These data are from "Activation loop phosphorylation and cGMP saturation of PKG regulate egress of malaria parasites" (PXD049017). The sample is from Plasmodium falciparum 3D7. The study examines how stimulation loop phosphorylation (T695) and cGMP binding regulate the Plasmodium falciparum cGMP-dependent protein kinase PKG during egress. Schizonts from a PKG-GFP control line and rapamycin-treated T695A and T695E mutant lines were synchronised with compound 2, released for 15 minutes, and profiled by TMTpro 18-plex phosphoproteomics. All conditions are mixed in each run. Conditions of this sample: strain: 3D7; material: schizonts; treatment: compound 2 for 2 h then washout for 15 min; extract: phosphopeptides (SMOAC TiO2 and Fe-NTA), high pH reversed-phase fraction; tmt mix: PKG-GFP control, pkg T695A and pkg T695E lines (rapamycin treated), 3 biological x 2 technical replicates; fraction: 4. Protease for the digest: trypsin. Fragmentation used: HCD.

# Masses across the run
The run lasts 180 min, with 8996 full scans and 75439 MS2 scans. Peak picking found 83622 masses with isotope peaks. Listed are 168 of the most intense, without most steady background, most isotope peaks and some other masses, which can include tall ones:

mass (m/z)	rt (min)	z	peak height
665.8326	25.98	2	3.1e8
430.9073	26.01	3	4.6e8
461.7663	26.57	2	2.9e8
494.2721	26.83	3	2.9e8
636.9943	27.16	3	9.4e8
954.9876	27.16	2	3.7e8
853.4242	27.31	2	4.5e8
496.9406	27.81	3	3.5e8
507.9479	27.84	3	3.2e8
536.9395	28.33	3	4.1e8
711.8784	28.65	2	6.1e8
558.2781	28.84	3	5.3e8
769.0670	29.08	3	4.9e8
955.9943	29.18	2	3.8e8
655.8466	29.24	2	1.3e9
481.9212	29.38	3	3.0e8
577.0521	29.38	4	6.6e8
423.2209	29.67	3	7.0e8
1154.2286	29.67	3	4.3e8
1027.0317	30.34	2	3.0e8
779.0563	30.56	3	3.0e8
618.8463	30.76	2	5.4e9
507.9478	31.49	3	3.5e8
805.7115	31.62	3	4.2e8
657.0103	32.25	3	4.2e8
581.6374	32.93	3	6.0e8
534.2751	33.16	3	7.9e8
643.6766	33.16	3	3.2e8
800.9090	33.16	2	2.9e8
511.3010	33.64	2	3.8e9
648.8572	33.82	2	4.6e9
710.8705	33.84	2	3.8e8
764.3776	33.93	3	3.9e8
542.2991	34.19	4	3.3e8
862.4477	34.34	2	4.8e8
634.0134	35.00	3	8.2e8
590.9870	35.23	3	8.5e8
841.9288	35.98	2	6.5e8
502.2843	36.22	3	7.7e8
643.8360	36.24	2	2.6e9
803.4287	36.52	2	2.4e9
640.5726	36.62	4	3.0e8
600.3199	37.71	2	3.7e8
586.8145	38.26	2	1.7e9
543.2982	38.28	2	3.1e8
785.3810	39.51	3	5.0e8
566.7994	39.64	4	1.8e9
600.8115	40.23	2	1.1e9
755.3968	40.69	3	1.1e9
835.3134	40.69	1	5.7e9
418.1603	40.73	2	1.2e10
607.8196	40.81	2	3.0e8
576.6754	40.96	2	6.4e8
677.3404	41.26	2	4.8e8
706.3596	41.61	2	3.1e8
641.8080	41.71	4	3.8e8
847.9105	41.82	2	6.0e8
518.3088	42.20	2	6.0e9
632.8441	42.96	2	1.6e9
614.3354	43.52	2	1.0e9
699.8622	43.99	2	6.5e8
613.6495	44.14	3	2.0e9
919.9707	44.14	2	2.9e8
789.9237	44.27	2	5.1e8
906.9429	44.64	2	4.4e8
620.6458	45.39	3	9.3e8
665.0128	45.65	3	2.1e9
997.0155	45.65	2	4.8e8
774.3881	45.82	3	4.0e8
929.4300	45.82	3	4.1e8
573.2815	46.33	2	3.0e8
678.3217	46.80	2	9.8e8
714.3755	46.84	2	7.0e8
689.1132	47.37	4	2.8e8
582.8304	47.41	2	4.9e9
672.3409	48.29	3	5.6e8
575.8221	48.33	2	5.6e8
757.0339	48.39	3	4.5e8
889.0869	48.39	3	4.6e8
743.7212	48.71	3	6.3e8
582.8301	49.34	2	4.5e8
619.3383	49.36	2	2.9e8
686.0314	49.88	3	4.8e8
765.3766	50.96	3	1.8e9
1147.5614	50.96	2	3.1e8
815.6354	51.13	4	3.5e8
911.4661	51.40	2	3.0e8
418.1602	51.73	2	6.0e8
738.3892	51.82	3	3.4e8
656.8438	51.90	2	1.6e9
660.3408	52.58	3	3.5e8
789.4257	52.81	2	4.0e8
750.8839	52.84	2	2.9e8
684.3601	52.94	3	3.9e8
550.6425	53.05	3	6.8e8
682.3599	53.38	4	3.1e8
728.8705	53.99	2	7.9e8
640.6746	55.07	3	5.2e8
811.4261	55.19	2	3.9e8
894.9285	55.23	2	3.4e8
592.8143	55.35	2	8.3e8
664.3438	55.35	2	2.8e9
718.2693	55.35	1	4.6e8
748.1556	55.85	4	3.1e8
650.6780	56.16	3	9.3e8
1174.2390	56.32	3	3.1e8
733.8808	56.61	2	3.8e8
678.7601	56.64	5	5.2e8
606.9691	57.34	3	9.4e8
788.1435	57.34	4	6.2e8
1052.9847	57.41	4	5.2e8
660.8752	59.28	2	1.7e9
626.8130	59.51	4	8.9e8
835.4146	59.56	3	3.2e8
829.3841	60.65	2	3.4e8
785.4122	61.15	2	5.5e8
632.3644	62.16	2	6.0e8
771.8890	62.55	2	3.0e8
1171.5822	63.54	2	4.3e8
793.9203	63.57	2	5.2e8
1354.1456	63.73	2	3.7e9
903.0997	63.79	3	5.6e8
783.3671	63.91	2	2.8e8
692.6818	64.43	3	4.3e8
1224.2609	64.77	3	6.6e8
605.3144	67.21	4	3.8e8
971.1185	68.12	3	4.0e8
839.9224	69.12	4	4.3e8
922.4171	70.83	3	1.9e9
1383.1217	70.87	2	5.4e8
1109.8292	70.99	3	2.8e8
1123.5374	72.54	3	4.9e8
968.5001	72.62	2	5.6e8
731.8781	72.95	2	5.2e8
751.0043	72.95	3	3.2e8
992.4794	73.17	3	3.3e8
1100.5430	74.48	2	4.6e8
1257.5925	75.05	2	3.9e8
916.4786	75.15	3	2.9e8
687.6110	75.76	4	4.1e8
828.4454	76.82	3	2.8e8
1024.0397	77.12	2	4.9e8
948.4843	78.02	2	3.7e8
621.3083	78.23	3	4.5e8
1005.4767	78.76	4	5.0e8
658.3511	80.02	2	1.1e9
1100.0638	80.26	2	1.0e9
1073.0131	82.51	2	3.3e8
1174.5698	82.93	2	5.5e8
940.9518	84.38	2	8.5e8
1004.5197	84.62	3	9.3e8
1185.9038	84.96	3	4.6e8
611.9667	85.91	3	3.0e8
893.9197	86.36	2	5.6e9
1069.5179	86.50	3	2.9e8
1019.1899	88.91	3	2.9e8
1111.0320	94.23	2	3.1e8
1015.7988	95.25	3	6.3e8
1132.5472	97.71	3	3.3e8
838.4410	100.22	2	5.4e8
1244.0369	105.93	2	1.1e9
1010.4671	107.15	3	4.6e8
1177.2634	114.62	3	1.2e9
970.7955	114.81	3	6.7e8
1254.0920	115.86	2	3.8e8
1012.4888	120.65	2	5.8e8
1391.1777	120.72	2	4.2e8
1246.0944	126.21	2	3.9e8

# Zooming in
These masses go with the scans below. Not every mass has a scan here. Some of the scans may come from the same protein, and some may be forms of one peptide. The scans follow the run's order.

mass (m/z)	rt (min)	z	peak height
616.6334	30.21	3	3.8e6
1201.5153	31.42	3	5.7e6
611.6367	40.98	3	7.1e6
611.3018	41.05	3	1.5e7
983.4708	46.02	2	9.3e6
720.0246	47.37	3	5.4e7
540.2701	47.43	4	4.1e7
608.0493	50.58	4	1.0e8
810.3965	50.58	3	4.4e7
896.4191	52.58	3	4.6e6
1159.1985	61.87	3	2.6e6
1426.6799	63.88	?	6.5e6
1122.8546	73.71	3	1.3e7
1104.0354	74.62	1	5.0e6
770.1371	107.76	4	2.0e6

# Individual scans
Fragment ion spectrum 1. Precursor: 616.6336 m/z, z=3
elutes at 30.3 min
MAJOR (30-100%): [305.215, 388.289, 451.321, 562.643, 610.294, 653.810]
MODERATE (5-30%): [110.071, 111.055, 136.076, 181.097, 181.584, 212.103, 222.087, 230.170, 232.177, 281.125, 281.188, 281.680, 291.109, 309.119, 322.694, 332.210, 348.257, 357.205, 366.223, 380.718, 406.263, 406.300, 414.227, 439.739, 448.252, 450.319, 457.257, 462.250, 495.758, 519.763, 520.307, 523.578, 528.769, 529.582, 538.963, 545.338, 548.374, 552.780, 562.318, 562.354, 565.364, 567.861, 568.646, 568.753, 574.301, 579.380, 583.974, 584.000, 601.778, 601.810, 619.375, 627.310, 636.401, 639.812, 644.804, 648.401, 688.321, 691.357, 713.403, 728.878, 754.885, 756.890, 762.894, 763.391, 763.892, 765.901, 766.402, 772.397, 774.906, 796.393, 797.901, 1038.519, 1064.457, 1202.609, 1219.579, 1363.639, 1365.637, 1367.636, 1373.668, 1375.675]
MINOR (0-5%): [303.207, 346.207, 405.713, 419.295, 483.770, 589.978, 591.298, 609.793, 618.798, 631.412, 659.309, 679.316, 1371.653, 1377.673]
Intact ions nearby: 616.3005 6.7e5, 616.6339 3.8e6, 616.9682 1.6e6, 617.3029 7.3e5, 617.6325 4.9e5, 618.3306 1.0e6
Annotated peaks:
  451.32 y1 +K(tmtpro)
  565.36 y2 +N
  406.26 b1 +(tmtpro)-T
  346.21 b3^2 +RE
  568.75 b6^2 +S(ph)YD
  648.40 y3-CH4SO
  545.34 b2-NH3
  380.72 b4-H3PO4^2
  462.25 b5-H3PO4^2
  1038.52 b6-H3PO4
  519.76 b6-H3PO4^2
  583.97 p-H3PO4^3
  136.08 imm Y
  305.22 whole tag
Ranking: {"(tmtpro)-TRES(ph)YDM(ox)NK(tmtpro)": "very high, 99%"}
From: Uncharacterized protein (PF3D7_0726400, C0H4P4)

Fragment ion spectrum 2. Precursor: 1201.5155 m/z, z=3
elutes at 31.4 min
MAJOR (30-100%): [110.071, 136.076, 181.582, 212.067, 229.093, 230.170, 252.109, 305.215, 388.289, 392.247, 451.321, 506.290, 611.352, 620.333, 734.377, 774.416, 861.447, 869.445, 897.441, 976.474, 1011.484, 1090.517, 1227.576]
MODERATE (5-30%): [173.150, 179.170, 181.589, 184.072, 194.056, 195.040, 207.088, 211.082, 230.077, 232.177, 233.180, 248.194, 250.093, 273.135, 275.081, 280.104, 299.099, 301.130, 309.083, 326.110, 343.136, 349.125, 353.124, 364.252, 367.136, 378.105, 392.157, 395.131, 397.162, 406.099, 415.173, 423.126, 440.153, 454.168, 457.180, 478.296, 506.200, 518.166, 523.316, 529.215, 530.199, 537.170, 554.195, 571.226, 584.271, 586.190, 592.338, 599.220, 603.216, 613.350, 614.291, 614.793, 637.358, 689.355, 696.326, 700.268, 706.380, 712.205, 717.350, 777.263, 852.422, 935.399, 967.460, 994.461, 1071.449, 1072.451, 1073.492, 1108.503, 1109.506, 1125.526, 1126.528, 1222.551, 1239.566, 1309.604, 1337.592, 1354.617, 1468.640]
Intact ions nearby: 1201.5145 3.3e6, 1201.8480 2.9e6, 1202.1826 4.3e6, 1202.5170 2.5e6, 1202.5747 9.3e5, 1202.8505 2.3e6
Annotated peaks:
  451.32 y1 +K(tmtpro)
  611.35 y2 +C(cam)
  774.42 y3 +Y
  861.45 y4 +S
  976.47 y5 +D
  1090.52 y6 +N
  1227.58 y7 +H
  614.29 y7^2
  392.25 b1 +(tmtpro)-S
  506.29 b2 +N
  620.33 b3 +N
  734.38 b4 +N
  897.44 b5 +Y
  1011.48 b6 +N
  1125.53 b7 +N
  1239.57 b8 +N
  1073.49 y6-NH3
  717.35 b4-NH3
  994.46 b6-NH3
  1108.50 b7-NH3
  1222.55 b8-NH3
  364.25 a1
  478.30 a2
  592.34 a3
  706.38 a4
  869.45 a5
  229.09 internal-NN
  230.08 internal-ND
  252.11 internal-HN
  273.14 internal-YH-CO
  275.08 internal-C(cam)N
  301.13 internal-YH
  343.14 internal-NNN
  367.14 internal-HND
  392.16 internal-NNY
  415.17 internal-NYH
  454.17 internal-HNDS
  457.18 internal-NNNN
  506.20 internal-NNNY
  518.17 internal-NNEC(cam)
  529.22 internal-NNYH
  530.20 internal-YHND
  110.07 imm H
  136.08 imm Y
  305.22 whole tag
  614.79 y7^2 iso1
  1109.51 b7-NH3 iso1
  1126.53 b7 iso1
Ranking: {"(tmtpro)-SNNNYNNNNNEC(cam)NNNNYHNDSYC(cam)K(tmtpro)": "very high, 99%"}
From: Uncharacterized protein (PF3D7_0726400, C0H4P4)

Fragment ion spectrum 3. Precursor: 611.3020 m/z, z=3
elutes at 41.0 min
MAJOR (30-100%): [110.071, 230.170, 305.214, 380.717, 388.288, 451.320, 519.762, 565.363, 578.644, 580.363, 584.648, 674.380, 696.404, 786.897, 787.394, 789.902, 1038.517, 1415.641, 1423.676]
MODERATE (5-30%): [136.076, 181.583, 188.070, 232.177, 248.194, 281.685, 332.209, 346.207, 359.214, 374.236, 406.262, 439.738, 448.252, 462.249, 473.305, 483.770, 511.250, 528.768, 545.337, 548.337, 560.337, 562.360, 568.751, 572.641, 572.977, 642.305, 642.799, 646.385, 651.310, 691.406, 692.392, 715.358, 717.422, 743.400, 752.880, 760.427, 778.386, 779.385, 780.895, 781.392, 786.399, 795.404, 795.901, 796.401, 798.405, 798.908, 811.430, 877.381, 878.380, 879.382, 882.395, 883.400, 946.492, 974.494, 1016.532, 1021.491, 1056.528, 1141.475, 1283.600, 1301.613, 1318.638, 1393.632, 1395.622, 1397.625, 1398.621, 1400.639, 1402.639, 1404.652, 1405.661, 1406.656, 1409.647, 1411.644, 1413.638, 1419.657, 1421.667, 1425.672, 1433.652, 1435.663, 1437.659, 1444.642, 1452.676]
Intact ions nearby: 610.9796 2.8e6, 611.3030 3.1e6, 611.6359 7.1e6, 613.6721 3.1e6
Relative to scan 1, this peptide measures about 15.99 Da lighter. The peaks in common include scan 1's b1, b3^2, b6^2, y1 and y2.
Annotated peaks:
  451.32 y1 +K(tmtpro)
  565.36 y2 +N
  696.40 y3 +M
  811.43 y4 +D
  974.49 y5 +Y
  406.26 b1 +(tmtpro)-T
  562.36 b2 +R
  281.69 b2^2
  691.41 b3 +E
  346.21 b3^2
  568.75 b6^2 +S(ph)YD
  548.34 y2-NH3
  545.34 b2-NH3
  674.38 b3-NH3
  760.43 b4-H3PO4
  380.72 b4-H3PO4^2
  462.25 b5-H3PO4^2
  1038.52 b6-H3PO4
  519.76 b6-H3PO4^2
  1283.60 b8-H3PO4
  642.31 b8-H3PO4^2
  578.64 p-H3PO4^3
  136.08 imm Y
  305.21 whole tag
Ranking: {"(tmtpro)-TRES(ph)YDMNK(tmtpro)": "very high, 99%"}
From: Uncharacterized protein (PF3D7_0726400, C0H4P4)

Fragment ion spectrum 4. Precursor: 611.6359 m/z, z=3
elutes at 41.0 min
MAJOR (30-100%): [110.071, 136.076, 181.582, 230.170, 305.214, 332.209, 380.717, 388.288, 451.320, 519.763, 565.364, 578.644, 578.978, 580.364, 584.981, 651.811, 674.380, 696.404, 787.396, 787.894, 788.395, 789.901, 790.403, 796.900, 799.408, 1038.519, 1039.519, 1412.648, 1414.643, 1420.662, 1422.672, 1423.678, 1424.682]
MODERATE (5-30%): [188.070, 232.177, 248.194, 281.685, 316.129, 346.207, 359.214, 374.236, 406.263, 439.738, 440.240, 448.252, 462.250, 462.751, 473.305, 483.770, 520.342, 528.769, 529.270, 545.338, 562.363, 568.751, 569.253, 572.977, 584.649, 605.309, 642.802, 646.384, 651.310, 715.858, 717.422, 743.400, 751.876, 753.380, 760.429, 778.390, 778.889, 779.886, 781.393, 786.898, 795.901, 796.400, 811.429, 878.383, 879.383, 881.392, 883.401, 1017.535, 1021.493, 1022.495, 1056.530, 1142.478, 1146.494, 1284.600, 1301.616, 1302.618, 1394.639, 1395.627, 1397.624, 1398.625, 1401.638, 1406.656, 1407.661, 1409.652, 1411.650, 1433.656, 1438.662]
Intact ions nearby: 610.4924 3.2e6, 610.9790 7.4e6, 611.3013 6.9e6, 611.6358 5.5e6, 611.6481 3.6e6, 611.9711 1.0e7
Annotated peaks:
  451.32 y1 +K(tmtpro)
  565.36 y2 +N
  696.40 y3 +M
  811.43 y4 +D
  406.26 b1 +(tmtpro)-T
  562.36 b2 +R
  281.69 b2^2
  346.21 b3^2 +E
  568.75 b6^2 +S(ph)YD
  545.34 b2-NH3
  674.38 b3-NH3
  760.43 b4-H3PO4
  380.72 b4-H3PO4^2
  462.25 b5-H3PO4^2
  1038.52 b6-H3PO4
  519.76 b6-H3PO4^2
  578.64 p-H3PO4^3
  136.08 imm Y
  305.21 whole tag
  462.75 b5-H3PO4^2 iso1
  569.25 b6^2 iso1
  578.98 p-H3PO4^3 iso1
  1039.52 b6-H3PO4 iso1
Ranking: {"(tmtpro)-TRES(ph)YDMNK(tmtpro) at M+1": "very high, 99%"}
From: Uncharacterized protein (PF3D7_0726400, C0H4P4)

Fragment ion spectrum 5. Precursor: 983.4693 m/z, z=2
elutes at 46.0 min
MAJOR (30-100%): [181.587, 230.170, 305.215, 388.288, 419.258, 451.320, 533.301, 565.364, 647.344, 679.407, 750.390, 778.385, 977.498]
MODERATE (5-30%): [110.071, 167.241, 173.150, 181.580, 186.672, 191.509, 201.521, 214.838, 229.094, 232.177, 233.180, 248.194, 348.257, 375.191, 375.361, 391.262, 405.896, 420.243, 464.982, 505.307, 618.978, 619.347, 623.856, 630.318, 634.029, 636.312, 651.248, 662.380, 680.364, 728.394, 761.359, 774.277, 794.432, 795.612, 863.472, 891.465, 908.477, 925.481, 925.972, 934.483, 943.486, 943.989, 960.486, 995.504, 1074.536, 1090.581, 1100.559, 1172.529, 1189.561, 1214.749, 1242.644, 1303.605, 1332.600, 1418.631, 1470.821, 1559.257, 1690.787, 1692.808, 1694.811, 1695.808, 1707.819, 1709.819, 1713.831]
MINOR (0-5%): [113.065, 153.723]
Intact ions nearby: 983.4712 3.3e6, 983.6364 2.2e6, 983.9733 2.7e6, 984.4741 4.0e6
Annotated peaks:
  451.32 y1 +K(tmtpro)
  565.36 y2 +N
  679.41 y3 +N
  794.43 y4 +D
  908.48 y5 +N
  419.26 b1 +(tmtpro)-N
  533.30 b2 +N
  647.34 b3 +N
  778.39 b4 +M
  891.47 b5 +I
  662.38 y3-NH3
  977.50 y6-H3PO4
  1090.58 y7-H3PO4
  630.32 b3-NH3
  761.36 b4-NH3
  960.49 b6-H3PO4
  1074.54 b7-H3PO4
  1189.56 b8-H3PO4
  1303.61 b9-H3PO4
  391.26 a1
  505.31 a2
  619.35 a3
  750.39 a4
  863.47 a5
  934.48 p-H3PO4^2
  229.09 internal-NN
  305.22 whole tag
Ranking: {"(tmtpro)-NNNMIS(ph)NDNNK(tmtpro)": "very high, 99%"}
From: Uncharacterized protein (PF3D7_0726400, C0H4P4)

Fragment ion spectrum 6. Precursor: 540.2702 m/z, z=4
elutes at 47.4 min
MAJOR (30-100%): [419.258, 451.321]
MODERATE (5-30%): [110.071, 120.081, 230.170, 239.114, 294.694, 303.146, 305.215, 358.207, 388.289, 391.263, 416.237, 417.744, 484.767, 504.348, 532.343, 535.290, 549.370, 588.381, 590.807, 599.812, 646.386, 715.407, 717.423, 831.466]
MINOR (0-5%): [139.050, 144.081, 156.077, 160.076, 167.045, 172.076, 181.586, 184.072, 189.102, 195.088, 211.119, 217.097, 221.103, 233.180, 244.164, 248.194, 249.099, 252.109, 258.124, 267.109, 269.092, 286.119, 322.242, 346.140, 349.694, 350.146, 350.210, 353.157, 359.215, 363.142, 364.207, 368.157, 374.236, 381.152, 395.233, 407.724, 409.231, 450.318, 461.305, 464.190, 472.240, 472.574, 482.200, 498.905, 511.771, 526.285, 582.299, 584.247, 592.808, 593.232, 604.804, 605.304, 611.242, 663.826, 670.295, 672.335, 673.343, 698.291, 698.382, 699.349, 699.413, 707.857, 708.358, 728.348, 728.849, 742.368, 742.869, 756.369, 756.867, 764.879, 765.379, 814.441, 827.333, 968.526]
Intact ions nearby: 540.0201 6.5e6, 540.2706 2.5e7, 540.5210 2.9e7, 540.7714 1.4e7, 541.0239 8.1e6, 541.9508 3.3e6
Annotated peaks:
  451.32 y1 +K(tmtpro)
  588.38 y2 +H
  294.69 y2^2
  717.42 y3 +E
  359.22 y3^2
  831.47 y4 +N
  416.24 y4^2
  968.53 y5 +H
  484.77 y5^2
  535.29 y6^2 +T
  599.81 y7^2 +E
  673.34 y8^2 +F
  419.26 b1 +(tmtpro)-N
  532.34 b2 +I
  646.39 b3 +N
  699.41 y3-H2O
  350.21 y3-H2O^2
  814.44 y4-NH3
  407.72 y4-NH3^2
  526.29 y6-H2O^2
  590.81 y7-H2O^2
  707.86 y9-H3PO4^2
  764.88 y10-H3PO4^2
  715.41 b4-H3PO4
  672.34 b9-H3PO4^2
  391.26 a1
  504.35 a2
  211.12 internal-TH-CO
  221.10 internal-TH-H2O
  239.11 internal-TH
  249.10 internal-EH-H2O
  252.11 internal-HN
  267.11 internal-EH
  350.15 internal-ETH-H2O
  353.16 internal-THN
  363.14 internal-HNE-H2O
  368.16 internal-ETH
  381.15 internal-HNE
  482.20 internal-ETHN
  110.07 imm H
  120.08 imm F
  305.22 whole tag
  708.36 y9-H3PO4^2 iso1
  765.38 y10-H3PO4^2 iso1
Ranking: {"(tmtpro)-NINS(ph)FETHNEHK(tmtpro)": "very high, 98%"}
From: Uncharacterized protein (PF3D7_0726400, C0H4P4)

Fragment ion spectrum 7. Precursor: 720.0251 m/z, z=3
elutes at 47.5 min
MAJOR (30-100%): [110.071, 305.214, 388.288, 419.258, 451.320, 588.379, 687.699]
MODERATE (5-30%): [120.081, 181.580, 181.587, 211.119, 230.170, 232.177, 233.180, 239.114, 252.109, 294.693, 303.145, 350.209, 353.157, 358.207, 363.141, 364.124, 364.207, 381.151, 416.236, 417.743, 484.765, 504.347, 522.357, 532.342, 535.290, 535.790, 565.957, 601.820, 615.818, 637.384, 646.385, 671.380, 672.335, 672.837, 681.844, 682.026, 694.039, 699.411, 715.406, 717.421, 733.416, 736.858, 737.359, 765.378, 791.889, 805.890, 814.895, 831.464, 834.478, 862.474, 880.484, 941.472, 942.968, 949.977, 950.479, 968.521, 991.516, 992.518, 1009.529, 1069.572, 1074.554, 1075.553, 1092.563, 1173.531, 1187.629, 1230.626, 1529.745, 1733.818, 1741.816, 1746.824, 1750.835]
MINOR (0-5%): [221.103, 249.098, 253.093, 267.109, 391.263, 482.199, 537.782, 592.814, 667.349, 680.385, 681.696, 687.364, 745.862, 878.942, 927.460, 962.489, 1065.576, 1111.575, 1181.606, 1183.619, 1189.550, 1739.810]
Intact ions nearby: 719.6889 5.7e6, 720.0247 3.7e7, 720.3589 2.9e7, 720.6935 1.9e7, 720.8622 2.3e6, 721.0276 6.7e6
Same neutral mass as scan 6, at another charge and at about the same time. Shared peaks include scan 6's y2, y2^2, y3, y4, y4^2, y5, y5^2 and y6^2.
Annotated peaks:
  451.32 y1 +K(tmtpro)
  588.38 y2 +H
  294.69 y2^2
  717.42 y3 +E
  831.46 y4 +N
  416.24 y4^2
  968.52 y5 +H
  484.77 y5^2
  1069.57 y6 +T
  535.29 y6^2
  1739.81 y11
  419.26 b1 +(tmtpro)-N
  532.34 b2 +I
  646.39 b3 +N
  699.41 y3-H2O
  350.21 y3-H2O^2
  715.41 b4-H3PO4
  862.47 b5-H3PO4
  991.52 b6-H3PO4
  1092.56 b7-H3PO4
  672.34 b9-H3PO4^2
  736.86 b10-H3PO4^2
  391.26 a1
  504.35 a2
  687.36 p-H3PO4^3
  211.12 internal-TH-CO
  221.10 internal-TH-H2O
  239.11 internal-TH
  249.10 internal-EH-H2O
  252.11 internal-HN
  267.11 internal-EH
  353.16 internal-THN
  363.14 internal-HNE-H2O
  381.15 internal-HNE
  482.20 internal-ETHN
  110.07 imm H
  120.08 imm F
  305.21 whole tag
  535.79 y6^2 iso1
  992.52 b6-H3PO4 iso1
Ranking: {"(tmtpro)-NINS(ph)FETHNEHK(tmtpro)": "high, 95%", "(tmtpro)-NINSFET(ph)HNEHK(tmtpro)": "very low, 5%"}
The fragments leave the site open.
From: Uncharacterized protein (PF3D7_0726400, C0H4P4)

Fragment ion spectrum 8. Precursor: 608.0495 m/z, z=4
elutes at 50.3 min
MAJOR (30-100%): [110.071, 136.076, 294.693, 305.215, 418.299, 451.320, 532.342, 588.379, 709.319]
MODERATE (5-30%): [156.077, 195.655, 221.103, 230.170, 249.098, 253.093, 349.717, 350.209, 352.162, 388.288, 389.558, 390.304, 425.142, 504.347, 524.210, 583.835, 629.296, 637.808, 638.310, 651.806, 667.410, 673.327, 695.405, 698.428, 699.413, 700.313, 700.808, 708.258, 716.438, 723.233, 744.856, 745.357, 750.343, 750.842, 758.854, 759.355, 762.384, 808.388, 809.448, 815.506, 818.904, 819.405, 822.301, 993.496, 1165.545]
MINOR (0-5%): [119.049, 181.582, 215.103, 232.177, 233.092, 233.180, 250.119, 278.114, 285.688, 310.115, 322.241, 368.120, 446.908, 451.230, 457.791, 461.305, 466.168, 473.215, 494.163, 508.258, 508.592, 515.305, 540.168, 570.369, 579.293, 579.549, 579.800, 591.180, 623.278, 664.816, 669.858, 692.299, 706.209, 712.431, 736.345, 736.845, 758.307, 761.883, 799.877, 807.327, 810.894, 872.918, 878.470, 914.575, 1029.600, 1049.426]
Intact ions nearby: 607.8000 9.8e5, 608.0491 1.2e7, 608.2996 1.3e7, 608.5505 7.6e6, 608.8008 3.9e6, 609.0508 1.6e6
Annotated peaks:
  451.32 y1 +K(tmtpro)
  588.38 y2 +H
  294.69 y2^2
  716.44 y3 +Q
  815.51 y4 +V
  914.58 y5 +V
  457.79 y5^2
  1029.60 y6 +D
  515.31 y6^2
  583.84 y7^2 +H
  389.56 y7^3
  669.86 y9^2 +GD
  446.91 y9^3
  418.30 b1 +(tmtpro)-I
  532.34 b2 +N
  695.41 b3 +Y
  809.45 b4 +N
  758.31 b10^2
  570.37 y2-H2O
  698.43 y3-H2O
  699.41 y3-NH3
  350.21 y3-NH3^2
  761.88 y11-H3PO4^2
  818.90 y12-H3PO4^2
  878.47 b5-H3PO4
  993.50 b6-H3PO4
  1165.55 b8-H3PO4
  651.81 b9-H3PO4^2
  709.32 b10-H3PO4^2
  758.85 b11-H3PO4^2
  808.39 b12-H3PO4^2
  390.30 a1
  504.35 a2
  667.41 a3
  215.10 internal-DV
  250.12 internal-NY-CO
  253.09 internal-DH
  278.11 internal-NY
  310.12 internal-GDH
  352.16 internal-HDV
  368.12 internal-DHD
  425.14 internal-DGDH
  451.23 internal-HDVV
  110.07 imm H
  136.08 imm Y
  305.22 whole tag
  759.36 b11-H3PO4^2 iso1
  762.38 y11-H3PO4^2 iso1
  819.41 y12-H3PO4^2 iso1
Ranking: {"(tmtpro)-INYNS(ph)DGDHDVVQHK(tmtpro)": "very high, 99%"}
From: Uncharacterized protein (PF3D7_0726400, C0H4P4)

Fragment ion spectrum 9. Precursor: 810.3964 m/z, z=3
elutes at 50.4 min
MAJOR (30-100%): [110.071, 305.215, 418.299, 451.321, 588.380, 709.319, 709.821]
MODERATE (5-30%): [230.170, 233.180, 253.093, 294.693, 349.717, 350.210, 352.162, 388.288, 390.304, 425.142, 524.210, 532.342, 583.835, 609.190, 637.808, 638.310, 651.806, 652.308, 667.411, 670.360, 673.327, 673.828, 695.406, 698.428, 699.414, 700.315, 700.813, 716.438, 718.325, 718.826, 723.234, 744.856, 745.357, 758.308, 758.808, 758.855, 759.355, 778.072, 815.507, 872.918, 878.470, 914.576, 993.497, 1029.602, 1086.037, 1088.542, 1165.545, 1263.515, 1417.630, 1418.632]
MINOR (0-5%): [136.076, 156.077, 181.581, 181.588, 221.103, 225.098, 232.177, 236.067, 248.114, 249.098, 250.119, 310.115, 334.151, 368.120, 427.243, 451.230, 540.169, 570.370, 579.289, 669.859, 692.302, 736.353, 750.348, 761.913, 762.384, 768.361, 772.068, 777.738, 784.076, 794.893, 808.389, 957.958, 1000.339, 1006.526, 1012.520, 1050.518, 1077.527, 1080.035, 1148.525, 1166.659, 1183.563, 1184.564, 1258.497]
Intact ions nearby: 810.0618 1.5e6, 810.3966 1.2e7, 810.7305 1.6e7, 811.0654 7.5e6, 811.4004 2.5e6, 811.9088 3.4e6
The same neutral mass as scan 8, in a different charge state and at about the same time. Shared peaks include scan 8's y2, y2^2, y3, y4, y5, y6, y7^2 and y9^2.
Annotated peaks:
  451.32 y1 +K(tmtpro)
  588.38 y2 +H
  294.69 y2^2
  716.44 y3 +Q
  815.51 y4 +V
  914.58 y5 +V
  1029.60 y6 +D
  1166.66 y7 +H
  583.84 y7^2
  669.86 y9^2 +GD
  418.30 b1 +(tmtpro)-I
  532.34 b2 +N
  695.41 b3 +Y
  1263.52 b8
  758.31 b10^2 +HD
  570.37 y2-H2O
  698.43 y3-H2O
  699.41 y3-NH3
  350.21 y3-NH3^2
  878.47 b5-H3PO4
  993.50 b6-H3PO4
  1050.52 b7-H3PO4
  1165.55 b8-H3PO4
  651.81 b9-H3PO4^2
  1417.63 b10-H3PO4
  709.32 b10-H3PO4^2
  758.86 b11-H3PO4^2
  808.39 b12-H3PO4^2
  390.30 a1
  667.41 a3
  777.74 p-H3PO4^3
  225.10 internal-DH-CO
  253.09 internal-DH
  310.12 internal-GDH
  352.16 internal-HDV
  368.12 internal-DHD
  425.14 internal-DGDH
  451.23 internal-HDVV
  110.07 imm H
  136.08 imm Y
  305.22 whole tag
  652.31 b9-H3PO4^2 iso1
  670.36 y9^2 iso1
  709.82 b10-H3PO4^2 iso1
  758.81 b10^2 iso1
  759.36 b11-H3PO4^2 iso1
  1418.63 b10-H3PO4 iso1
Ranking: {"(tmtpro)-INYNS(ph)DGDHDVVQHK(tmtpro)": "very high, 99%"}
From: Uncharacterized protein (PF3D7_0726400, C0H4P4)

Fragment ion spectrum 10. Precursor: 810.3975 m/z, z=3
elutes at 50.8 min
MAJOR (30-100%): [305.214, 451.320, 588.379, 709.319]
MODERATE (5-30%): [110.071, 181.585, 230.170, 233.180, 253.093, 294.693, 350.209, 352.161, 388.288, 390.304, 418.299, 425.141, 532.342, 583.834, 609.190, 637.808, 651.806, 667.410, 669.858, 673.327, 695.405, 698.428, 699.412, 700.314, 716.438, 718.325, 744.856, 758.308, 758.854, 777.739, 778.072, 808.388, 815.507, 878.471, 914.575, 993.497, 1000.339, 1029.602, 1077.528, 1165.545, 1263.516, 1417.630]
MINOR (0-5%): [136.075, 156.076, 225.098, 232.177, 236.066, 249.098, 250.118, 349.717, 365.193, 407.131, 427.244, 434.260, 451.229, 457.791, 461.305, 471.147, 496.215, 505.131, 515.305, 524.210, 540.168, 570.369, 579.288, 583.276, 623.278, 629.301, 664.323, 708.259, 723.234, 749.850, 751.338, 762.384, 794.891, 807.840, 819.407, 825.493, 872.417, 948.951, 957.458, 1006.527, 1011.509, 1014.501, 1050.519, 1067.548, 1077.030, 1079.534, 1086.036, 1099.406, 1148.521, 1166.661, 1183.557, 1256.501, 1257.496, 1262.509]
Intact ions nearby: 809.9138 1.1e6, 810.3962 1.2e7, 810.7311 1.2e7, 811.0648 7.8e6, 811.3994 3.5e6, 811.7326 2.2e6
The same neutral mass as scan 8, in a different charge state and at about the same time. Recurring here: scan 8's y3, y4, y5, y5^2, y6, y6^2, y7^2 and y9^2.
Annotated peaks:
  451.32 y1 +K(tmtpro)
  588.38 y2 +H
  294.69 y2^2
  716.44 y3 +Q
  815.51 y4 +V
  914.58 y5 +V
  457.79 y5^2
  1029.60 y6 +D
  515.31 y6^2
  1166.66 y7 +H
  583.83 y7^2
  669.86 y9^2 +GD
  418.30 b1 +(tmtpro)-I
  532.34 b2 +N
  695.41 b3 +Y
  1263.52 b8
  758.31 b10^2 +HD
  807.84 b11^2 +V
  570.37 y2-H2O
  698.43 y3-H2O
  699.41 y3-NH3
  350.21 y3-NH3^2
  957.46 y14-H3PO4^2
  878.47 b5-H3PO4
  993.50 b6-H3PO4
  1050.52 b7-H3PO4
  1165.55 b8-H3PO4
  651.81 b9-H3PO4^2
  1417.63 b10-H3PO4
  709.32 b10-H3PO4^2
  758.85 b11-H3PO4^2
  808.39 b12-H3PO4^2
  872.42 b13-H3PO4^2
  390.30 a1
  667.41 a3
  777.74 p-H3PO4^3
  225.10 internal-DH-CO
  253.09 internal-DH
  352.16 internal-HDV
  365.19 internal-VQH
  425.14 internal-DGDH
  451.23 internal-HDVV
  110.07 imm H
  136.08 imm Y
  305.21 whole tag
  778.07 p-H3PO4^3 iso1
Ranking: {"(tmtpro)-INYNS(ph)DGDHDVVQHK(tmtpro)": "very high, 99%"}
From: Uncharacterized protein (PF3D7_0726400, C0H4P4)

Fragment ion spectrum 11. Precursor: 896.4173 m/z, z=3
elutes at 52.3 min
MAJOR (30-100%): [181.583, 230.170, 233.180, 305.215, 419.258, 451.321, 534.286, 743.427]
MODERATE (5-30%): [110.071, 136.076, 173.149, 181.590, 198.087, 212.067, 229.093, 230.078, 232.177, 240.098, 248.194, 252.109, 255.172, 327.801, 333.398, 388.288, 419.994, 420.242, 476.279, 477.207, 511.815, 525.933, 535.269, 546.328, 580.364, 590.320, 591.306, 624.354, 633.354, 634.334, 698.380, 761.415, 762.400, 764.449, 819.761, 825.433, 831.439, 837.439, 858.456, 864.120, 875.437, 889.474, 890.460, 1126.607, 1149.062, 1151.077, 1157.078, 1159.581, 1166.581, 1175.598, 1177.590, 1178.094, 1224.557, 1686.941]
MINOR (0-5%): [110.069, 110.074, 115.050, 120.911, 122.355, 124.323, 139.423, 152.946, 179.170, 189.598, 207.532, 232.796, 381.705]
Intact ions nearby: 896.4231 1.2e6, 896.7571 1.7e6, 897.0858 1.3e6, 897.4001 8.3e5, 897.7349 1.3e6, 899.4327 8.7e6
Annotated peaks:
  451.32 y1 +K(tmtpro)
  580.36 y2 +E
  743.43 y3 +Y
  858.46 y4 +D
  419.26 b1 +(tmtpro)-N
  476.28 b2 +G
  590.32 b3 +N
  511.82 b4^2 +K(tmtpro)
  546.33 b5-H3PO4^2
  136.08 imm Y
  305.22 whole tag
Ranking: {"(tmtpro)-NGNK(tmtpro)S(ph)S(ph)SEQEDYEK(tmtpro)": "low, 45%", "(tmtpro)-NGNK(tmtpro)S(ph)SS(ph)EQEDYEK(tmtpro)": "low, 45%"}
The fragments leave the site open.
From: Uncharacterized protein (PF3D7_0726400, C0H4P4)

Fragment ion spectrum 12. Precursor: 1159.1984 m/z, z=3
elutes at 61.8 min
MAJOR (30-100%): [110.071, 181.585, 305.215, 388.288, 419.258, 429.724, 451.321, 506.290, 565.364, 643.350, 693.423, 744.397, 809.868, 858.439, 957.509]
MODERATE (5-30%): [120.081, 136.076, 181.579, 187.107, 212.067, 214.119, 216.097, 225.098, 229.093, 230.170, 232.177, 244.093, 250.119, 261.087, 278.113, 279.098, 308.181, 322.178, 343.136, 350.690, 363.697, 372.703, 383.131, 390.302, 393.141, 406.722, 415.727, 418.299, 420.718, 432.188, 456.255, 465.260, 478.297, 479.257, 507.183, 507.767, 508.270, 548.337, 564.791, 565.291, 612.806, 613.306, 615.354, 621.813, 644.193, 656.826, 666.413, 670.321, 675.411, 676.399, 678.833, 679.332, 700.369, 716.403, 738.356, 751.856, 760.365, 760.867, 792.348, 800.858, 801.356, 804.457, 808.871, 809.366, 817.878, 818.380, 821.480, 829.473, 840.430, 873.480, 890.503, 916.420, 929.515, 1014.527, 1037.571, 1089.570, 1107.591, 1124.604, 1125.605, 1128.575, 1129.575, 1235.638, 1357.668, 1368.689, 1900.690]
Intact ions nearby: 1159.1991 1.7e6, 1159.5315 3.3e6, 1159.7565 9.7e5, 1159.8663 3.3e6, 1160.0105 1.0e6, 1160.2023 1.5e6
Annotated peaks:
  451.32 y1 +K(tmtpro)
  565.36 y2 +N
  693.42 y3 +Q
  821.48 y4 +Q
  419.26 b1 +(tmtpro)-N
  506.29 b2 +S
  643.35 b3 +H
  322.18 b3^2
  744.40 b4 +T
  372.70 b4^2
  858.44 b5 +N
  429.72 b5^2
  957.51 b6 +V
  479.26 b6^2
  1014.53 b7 +G
  507.77 b7^2
  1128.58 b8 +N
  564.79 b8^2
  621.81 b9^2 +N
  678.83 b10^2 +N
  760.37 b11^2 +Y
  817.88 b12^2 +D
  548.34 y2-NH3
  675.41 y3-H2O
  676.40 y3-NH3
  804.46 y4-NH3
  890.50 y5-H3PO4
  1037.57 y6-H3PO4
  1124.60 y7-H3PO4
  363.70 b4-H2O^2
  840.43 b5-H2O
  420.72 b5-H2O^2
  612.81 b9-H2O^2
  670.32 b10-NH3^2
  751.86 b11-NH3^2
  808.87 b12-H2O^2
  809.37 b12-NH3^2
  478.30 a2
  615.35 a3
  716.40 a4
  929.52 a6
  214.12 internal-NV
  216.10 internal-TN
  225.10 internal-SH
  229.09 internal-NN
  244.09 internal-DQ
  250.12 internal-NY-CO
  278.11 internal-NY
  279.10 internal-YD
  343.14 internal-NNN
  393.14 internal-NYD
  507.18 internal-NNYD
  110.07 imm H
  120.08 imm F
  136.08 imm Y
  305.22 whole tag
  565.29 b8^2 iso1
  613.31 b9-H2O^2 iso1
  679.33 b10^2 iso1
  760.87 b11^2 iso1
  809.87 b12-NH3^2 iso1
  818.38 b12^2 iso1
  1125.61 y7-H3PO4 iso1
  1129.58 b8 iso1
Ranking: {"(tmtpro)-NSHTNVGNNNYDVNYDQSFS(ph)QQNK(tmtpro)": "very high, 98%"}
From: Uncharacterized protein (PF3D7_0726400, C0H4P4)

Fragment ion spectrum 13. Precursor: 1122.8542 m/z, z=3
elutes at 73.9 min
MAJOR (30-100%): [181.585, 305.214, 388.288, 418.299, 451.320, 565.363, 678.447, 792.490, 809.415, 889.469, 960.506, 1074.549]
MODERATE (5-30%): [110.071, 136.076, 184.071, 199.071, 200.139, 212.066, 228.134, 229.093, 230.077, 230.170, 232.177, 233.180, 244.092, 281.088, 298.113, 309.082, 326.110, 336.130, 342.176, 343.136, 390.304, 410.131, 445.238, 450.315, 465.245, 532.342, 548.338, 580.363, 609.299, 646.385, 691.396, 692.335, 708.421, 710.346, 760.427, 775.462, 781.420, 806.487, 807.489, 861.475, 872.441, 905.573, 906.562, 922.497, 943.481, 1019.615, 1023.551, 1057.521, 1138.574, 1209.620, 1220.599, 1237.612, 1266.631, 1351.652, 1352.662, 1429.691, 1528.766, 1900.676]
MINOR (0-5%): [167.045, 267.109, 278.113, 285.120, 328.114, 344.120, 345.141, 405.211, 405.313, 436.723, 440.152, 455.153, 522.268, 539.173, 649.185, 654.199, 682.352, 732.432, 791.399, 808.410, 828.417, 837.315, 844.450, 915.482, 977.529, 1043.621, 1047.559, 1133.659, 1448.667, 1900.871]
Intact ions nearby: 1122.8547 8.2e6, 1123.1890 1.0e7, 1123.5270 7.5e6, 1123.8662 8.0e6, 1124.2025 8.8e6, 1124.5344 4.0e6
Annotated peaks:
  451.32 y1 +K(tmtpro)
  565.36 y2 +N
  678.45 y3 +I
  792.49 y4 +N
  905.57 y5 +I
  1019.62 y6 +N
  1133.66 y7 +N
  418.30 b1 +(tmtpro)-I
  532.34 b2 +N
  646.39 b3 +N
  760.43 b4 +N
  889.47 b5 +E
  960.51 b6 +A
  1074.55 b7 +N
  1237.61 b8 +Y
  1351.65 b9 +N
  548.34 y2-NH3
  775.46 y4-NH3
  872.44 b5-NH3
  943.48 b6-NH3
  1057.52 b7-NH3
  1448.67 b10-NH3
  390.30 a1
  732.43 a4
  861.48 a5
  1209.62 a8
  200.14 internal-NI-CO
  228.13 internal-NI
  229.09 internal-NN
  230.08 internal-DN
  244.09 internal-NE
  278.11 internal-NY
  342.18 internal-NNI
  343.14 internal-NNN
  344.12 internal-DNN
  136.08 imm Y
  305.21 whole tag
  1352.66 b9 iso1
Ranking: {"(tmtpro)-INNNEANYNNS(ph)EEDNNNNININK(tmtpro)": "very high, 99%"}
From: Uncharacterized protein (PF3D7_0726400, C0H4P4)

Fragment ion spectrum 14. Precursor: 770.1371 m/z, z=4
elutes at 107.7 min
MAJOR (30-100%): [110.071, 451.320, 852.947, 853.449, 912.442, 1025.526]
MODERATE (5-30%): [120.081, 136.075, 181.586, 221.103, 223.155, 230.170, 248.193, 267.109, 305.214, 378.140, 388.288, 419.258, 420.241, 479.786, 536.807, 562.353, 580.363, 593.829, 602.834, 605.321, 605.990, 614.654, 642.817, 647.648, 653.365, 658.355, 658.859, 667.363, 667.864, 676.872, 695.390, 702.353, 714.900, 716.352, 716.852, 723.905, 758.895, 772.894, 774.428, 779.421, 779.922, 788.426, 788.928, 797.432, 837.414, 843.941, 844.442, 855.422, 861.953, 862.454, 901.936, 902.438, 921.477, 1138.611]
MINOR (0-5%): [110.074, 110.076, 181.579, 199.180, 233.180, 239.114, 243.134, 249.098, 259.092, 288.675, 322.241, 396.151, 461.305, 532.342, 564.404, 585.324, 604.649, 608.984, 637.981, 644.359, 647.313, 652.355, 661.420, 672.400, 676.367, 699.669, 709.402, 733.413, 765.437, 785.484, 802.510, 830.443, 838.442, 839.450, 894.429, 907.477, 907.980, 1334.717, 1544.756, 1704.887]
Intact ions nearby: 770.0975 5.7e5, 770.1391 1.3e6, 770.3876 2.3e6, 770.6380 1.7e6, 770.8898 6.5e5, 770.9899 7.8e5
Annotated peaks:
  451.32 y1 +K(tmtpro)
  580.36 y2 +E
  695.39 y3 +D
  855.42 y4 +C(cam)
  912.44 y5 +G
  1025.53 y6 +I
  1138.61 y7 +I
  420.24 b1 +(tmtpro)-D
  288.68 b2^2 +R
  802.51 b4 +LI
  642.82 b8^2
  716.35 b9^2 +F
  772.89 b10^2 +I
  837.41 b11^2 +E
  901.94 b12^2 +E
  647.31 b13^3 +H
  562.35 y2-H2O
  894.43 y5-H2O
  672.40 b3-NH3
  785.48 b4-NH3
  479.79 b6-H3PO4^2
  536.81 b7-H3PO4^2
  593.83 b8-H3PO4^2
  667.36 b9-H3PO4^2
  723.91 b10-H3PO4^2
  788.43 b11-H3PO4^2
  1704.89 b12-H3PO4
  852.95 b12-H3PO4^2
  921.48 b13-H3PO4^2
  239.11 internal-EH-CO
  243.13 internal-IE
  249.10 internal-EH-H2O
  259.09 internal-EE
  267.11 internal-EH
  378.14 internal-EEH-H2O
  396.15 internal-EEH
  110.07 imm H
  120.08 imm F
  305.21 whole tag
  647.65 b13^3 iso1
  667.86 b9-H3PO4^2 iso1
  716.85 b9^2 iso1
  788.93 b11-H3PO4^2 iso1
  853.45 b12-H3PO4^2 iso1
  902.44 b12^2 iso1
Ranking: {"(tmtpro)-DRLIS(ph)SNNFIEEHIIGC(cam)DEK(tmtpro)": "low, 50%", "(tmtpro)-DRLISS(ph)NNFIEEHIIGC(cam)DEK(tmtpro)": "low, 45%"}
The fragments leave the site open.
From: Uncharacterized protein (PF3D7_0726400, C0H4P4)

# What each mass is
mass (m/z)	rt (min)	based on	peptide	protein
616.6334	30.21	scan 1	(tmtpro)-TRES(ph)YDM(ox)NK(tmtpro)	Uncharacterized protein (C0H4P4)
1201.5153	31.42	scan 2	(tmtpro)-SNNNYNNNNNEC(cam)NNNNYHNDSYC(cam)K(tmtpro)	Uncharacterized protein (C0H4P4)
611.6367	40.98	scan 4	(tmtpro)-TRES(ph)YDMNK(tmtpro) at M+1	Uncharacterized protein (C0H4P4)
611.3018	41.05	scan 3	(tmtpro)-TRES(ph)YDMNK(tmtpro)	Uncharacterized protein (C0H4P4)
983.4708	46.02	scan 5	(tmtpro)-NNNMIS(ph)NDNNK(tmtpro)	Uncharacterized protein (C0H4P4)
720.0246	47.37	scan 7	(tmtpro)-NINS(ph)FETHNEHK(tmtpro) (site uncertain)	Uncharacterized protein (C0H4P4)
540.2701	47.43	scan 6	(tmtpro)-NINS(ph)FETHNEHK(tmtpro)	Uncharacterized protein (C0H4P4)
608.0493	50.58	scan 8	(tmtpro)-INYNS(ph)DGDHDVVQHK(tmtpro)	Uncharacterized protein (C0H4P4)
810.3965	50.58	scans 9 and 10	(tmtpro)-INYNS(ph)DGDHDVVQHK(tmtpro)	Uncharacterized protein (C0H4P4)
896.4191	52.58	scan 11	(tmtpro)-NGNK(tmtpro)S(ph)S(ph)SEQEDYEK(tmtpro) (site uncertain)	Uncharacterized protein (C0H4P4)
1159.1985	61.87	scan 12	(tmtpro)-NSHTNVGNNNYDVNYDQSFS(ph)QQNK(tmtpro)	Uncharacterized protein (C0H4P4)
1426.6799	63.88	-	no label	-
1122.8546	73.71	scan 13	(tmtpro)-INNNEANYNNS(ph)EEDNNNNININK(tmtpro)	Uncharacterized protein (C0H4P4)
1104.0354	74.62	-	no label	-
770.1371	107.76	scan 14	(tmtpro)-DRLIS(ph)SNNFIEEHIIGC(cam)DEK(tmtpro) (site uncertain)	Uncharacterized protein (C0H4P4)

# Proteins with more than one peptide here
- Scans 1, 2, 3, 4, 5, 6, 7, 8, 9, 10, 11, 12, 13 and 14: 9 peptides of Uncharacterized protein (PF3D7_0726400, C0H4P4). These scans cover residues 921-943, 1257-1276, 1446-1457, 1874-1882, 2182-2192, 2488-2511, 2526-2539, 3605-3619 and 4542-4565 of its 4944 residues.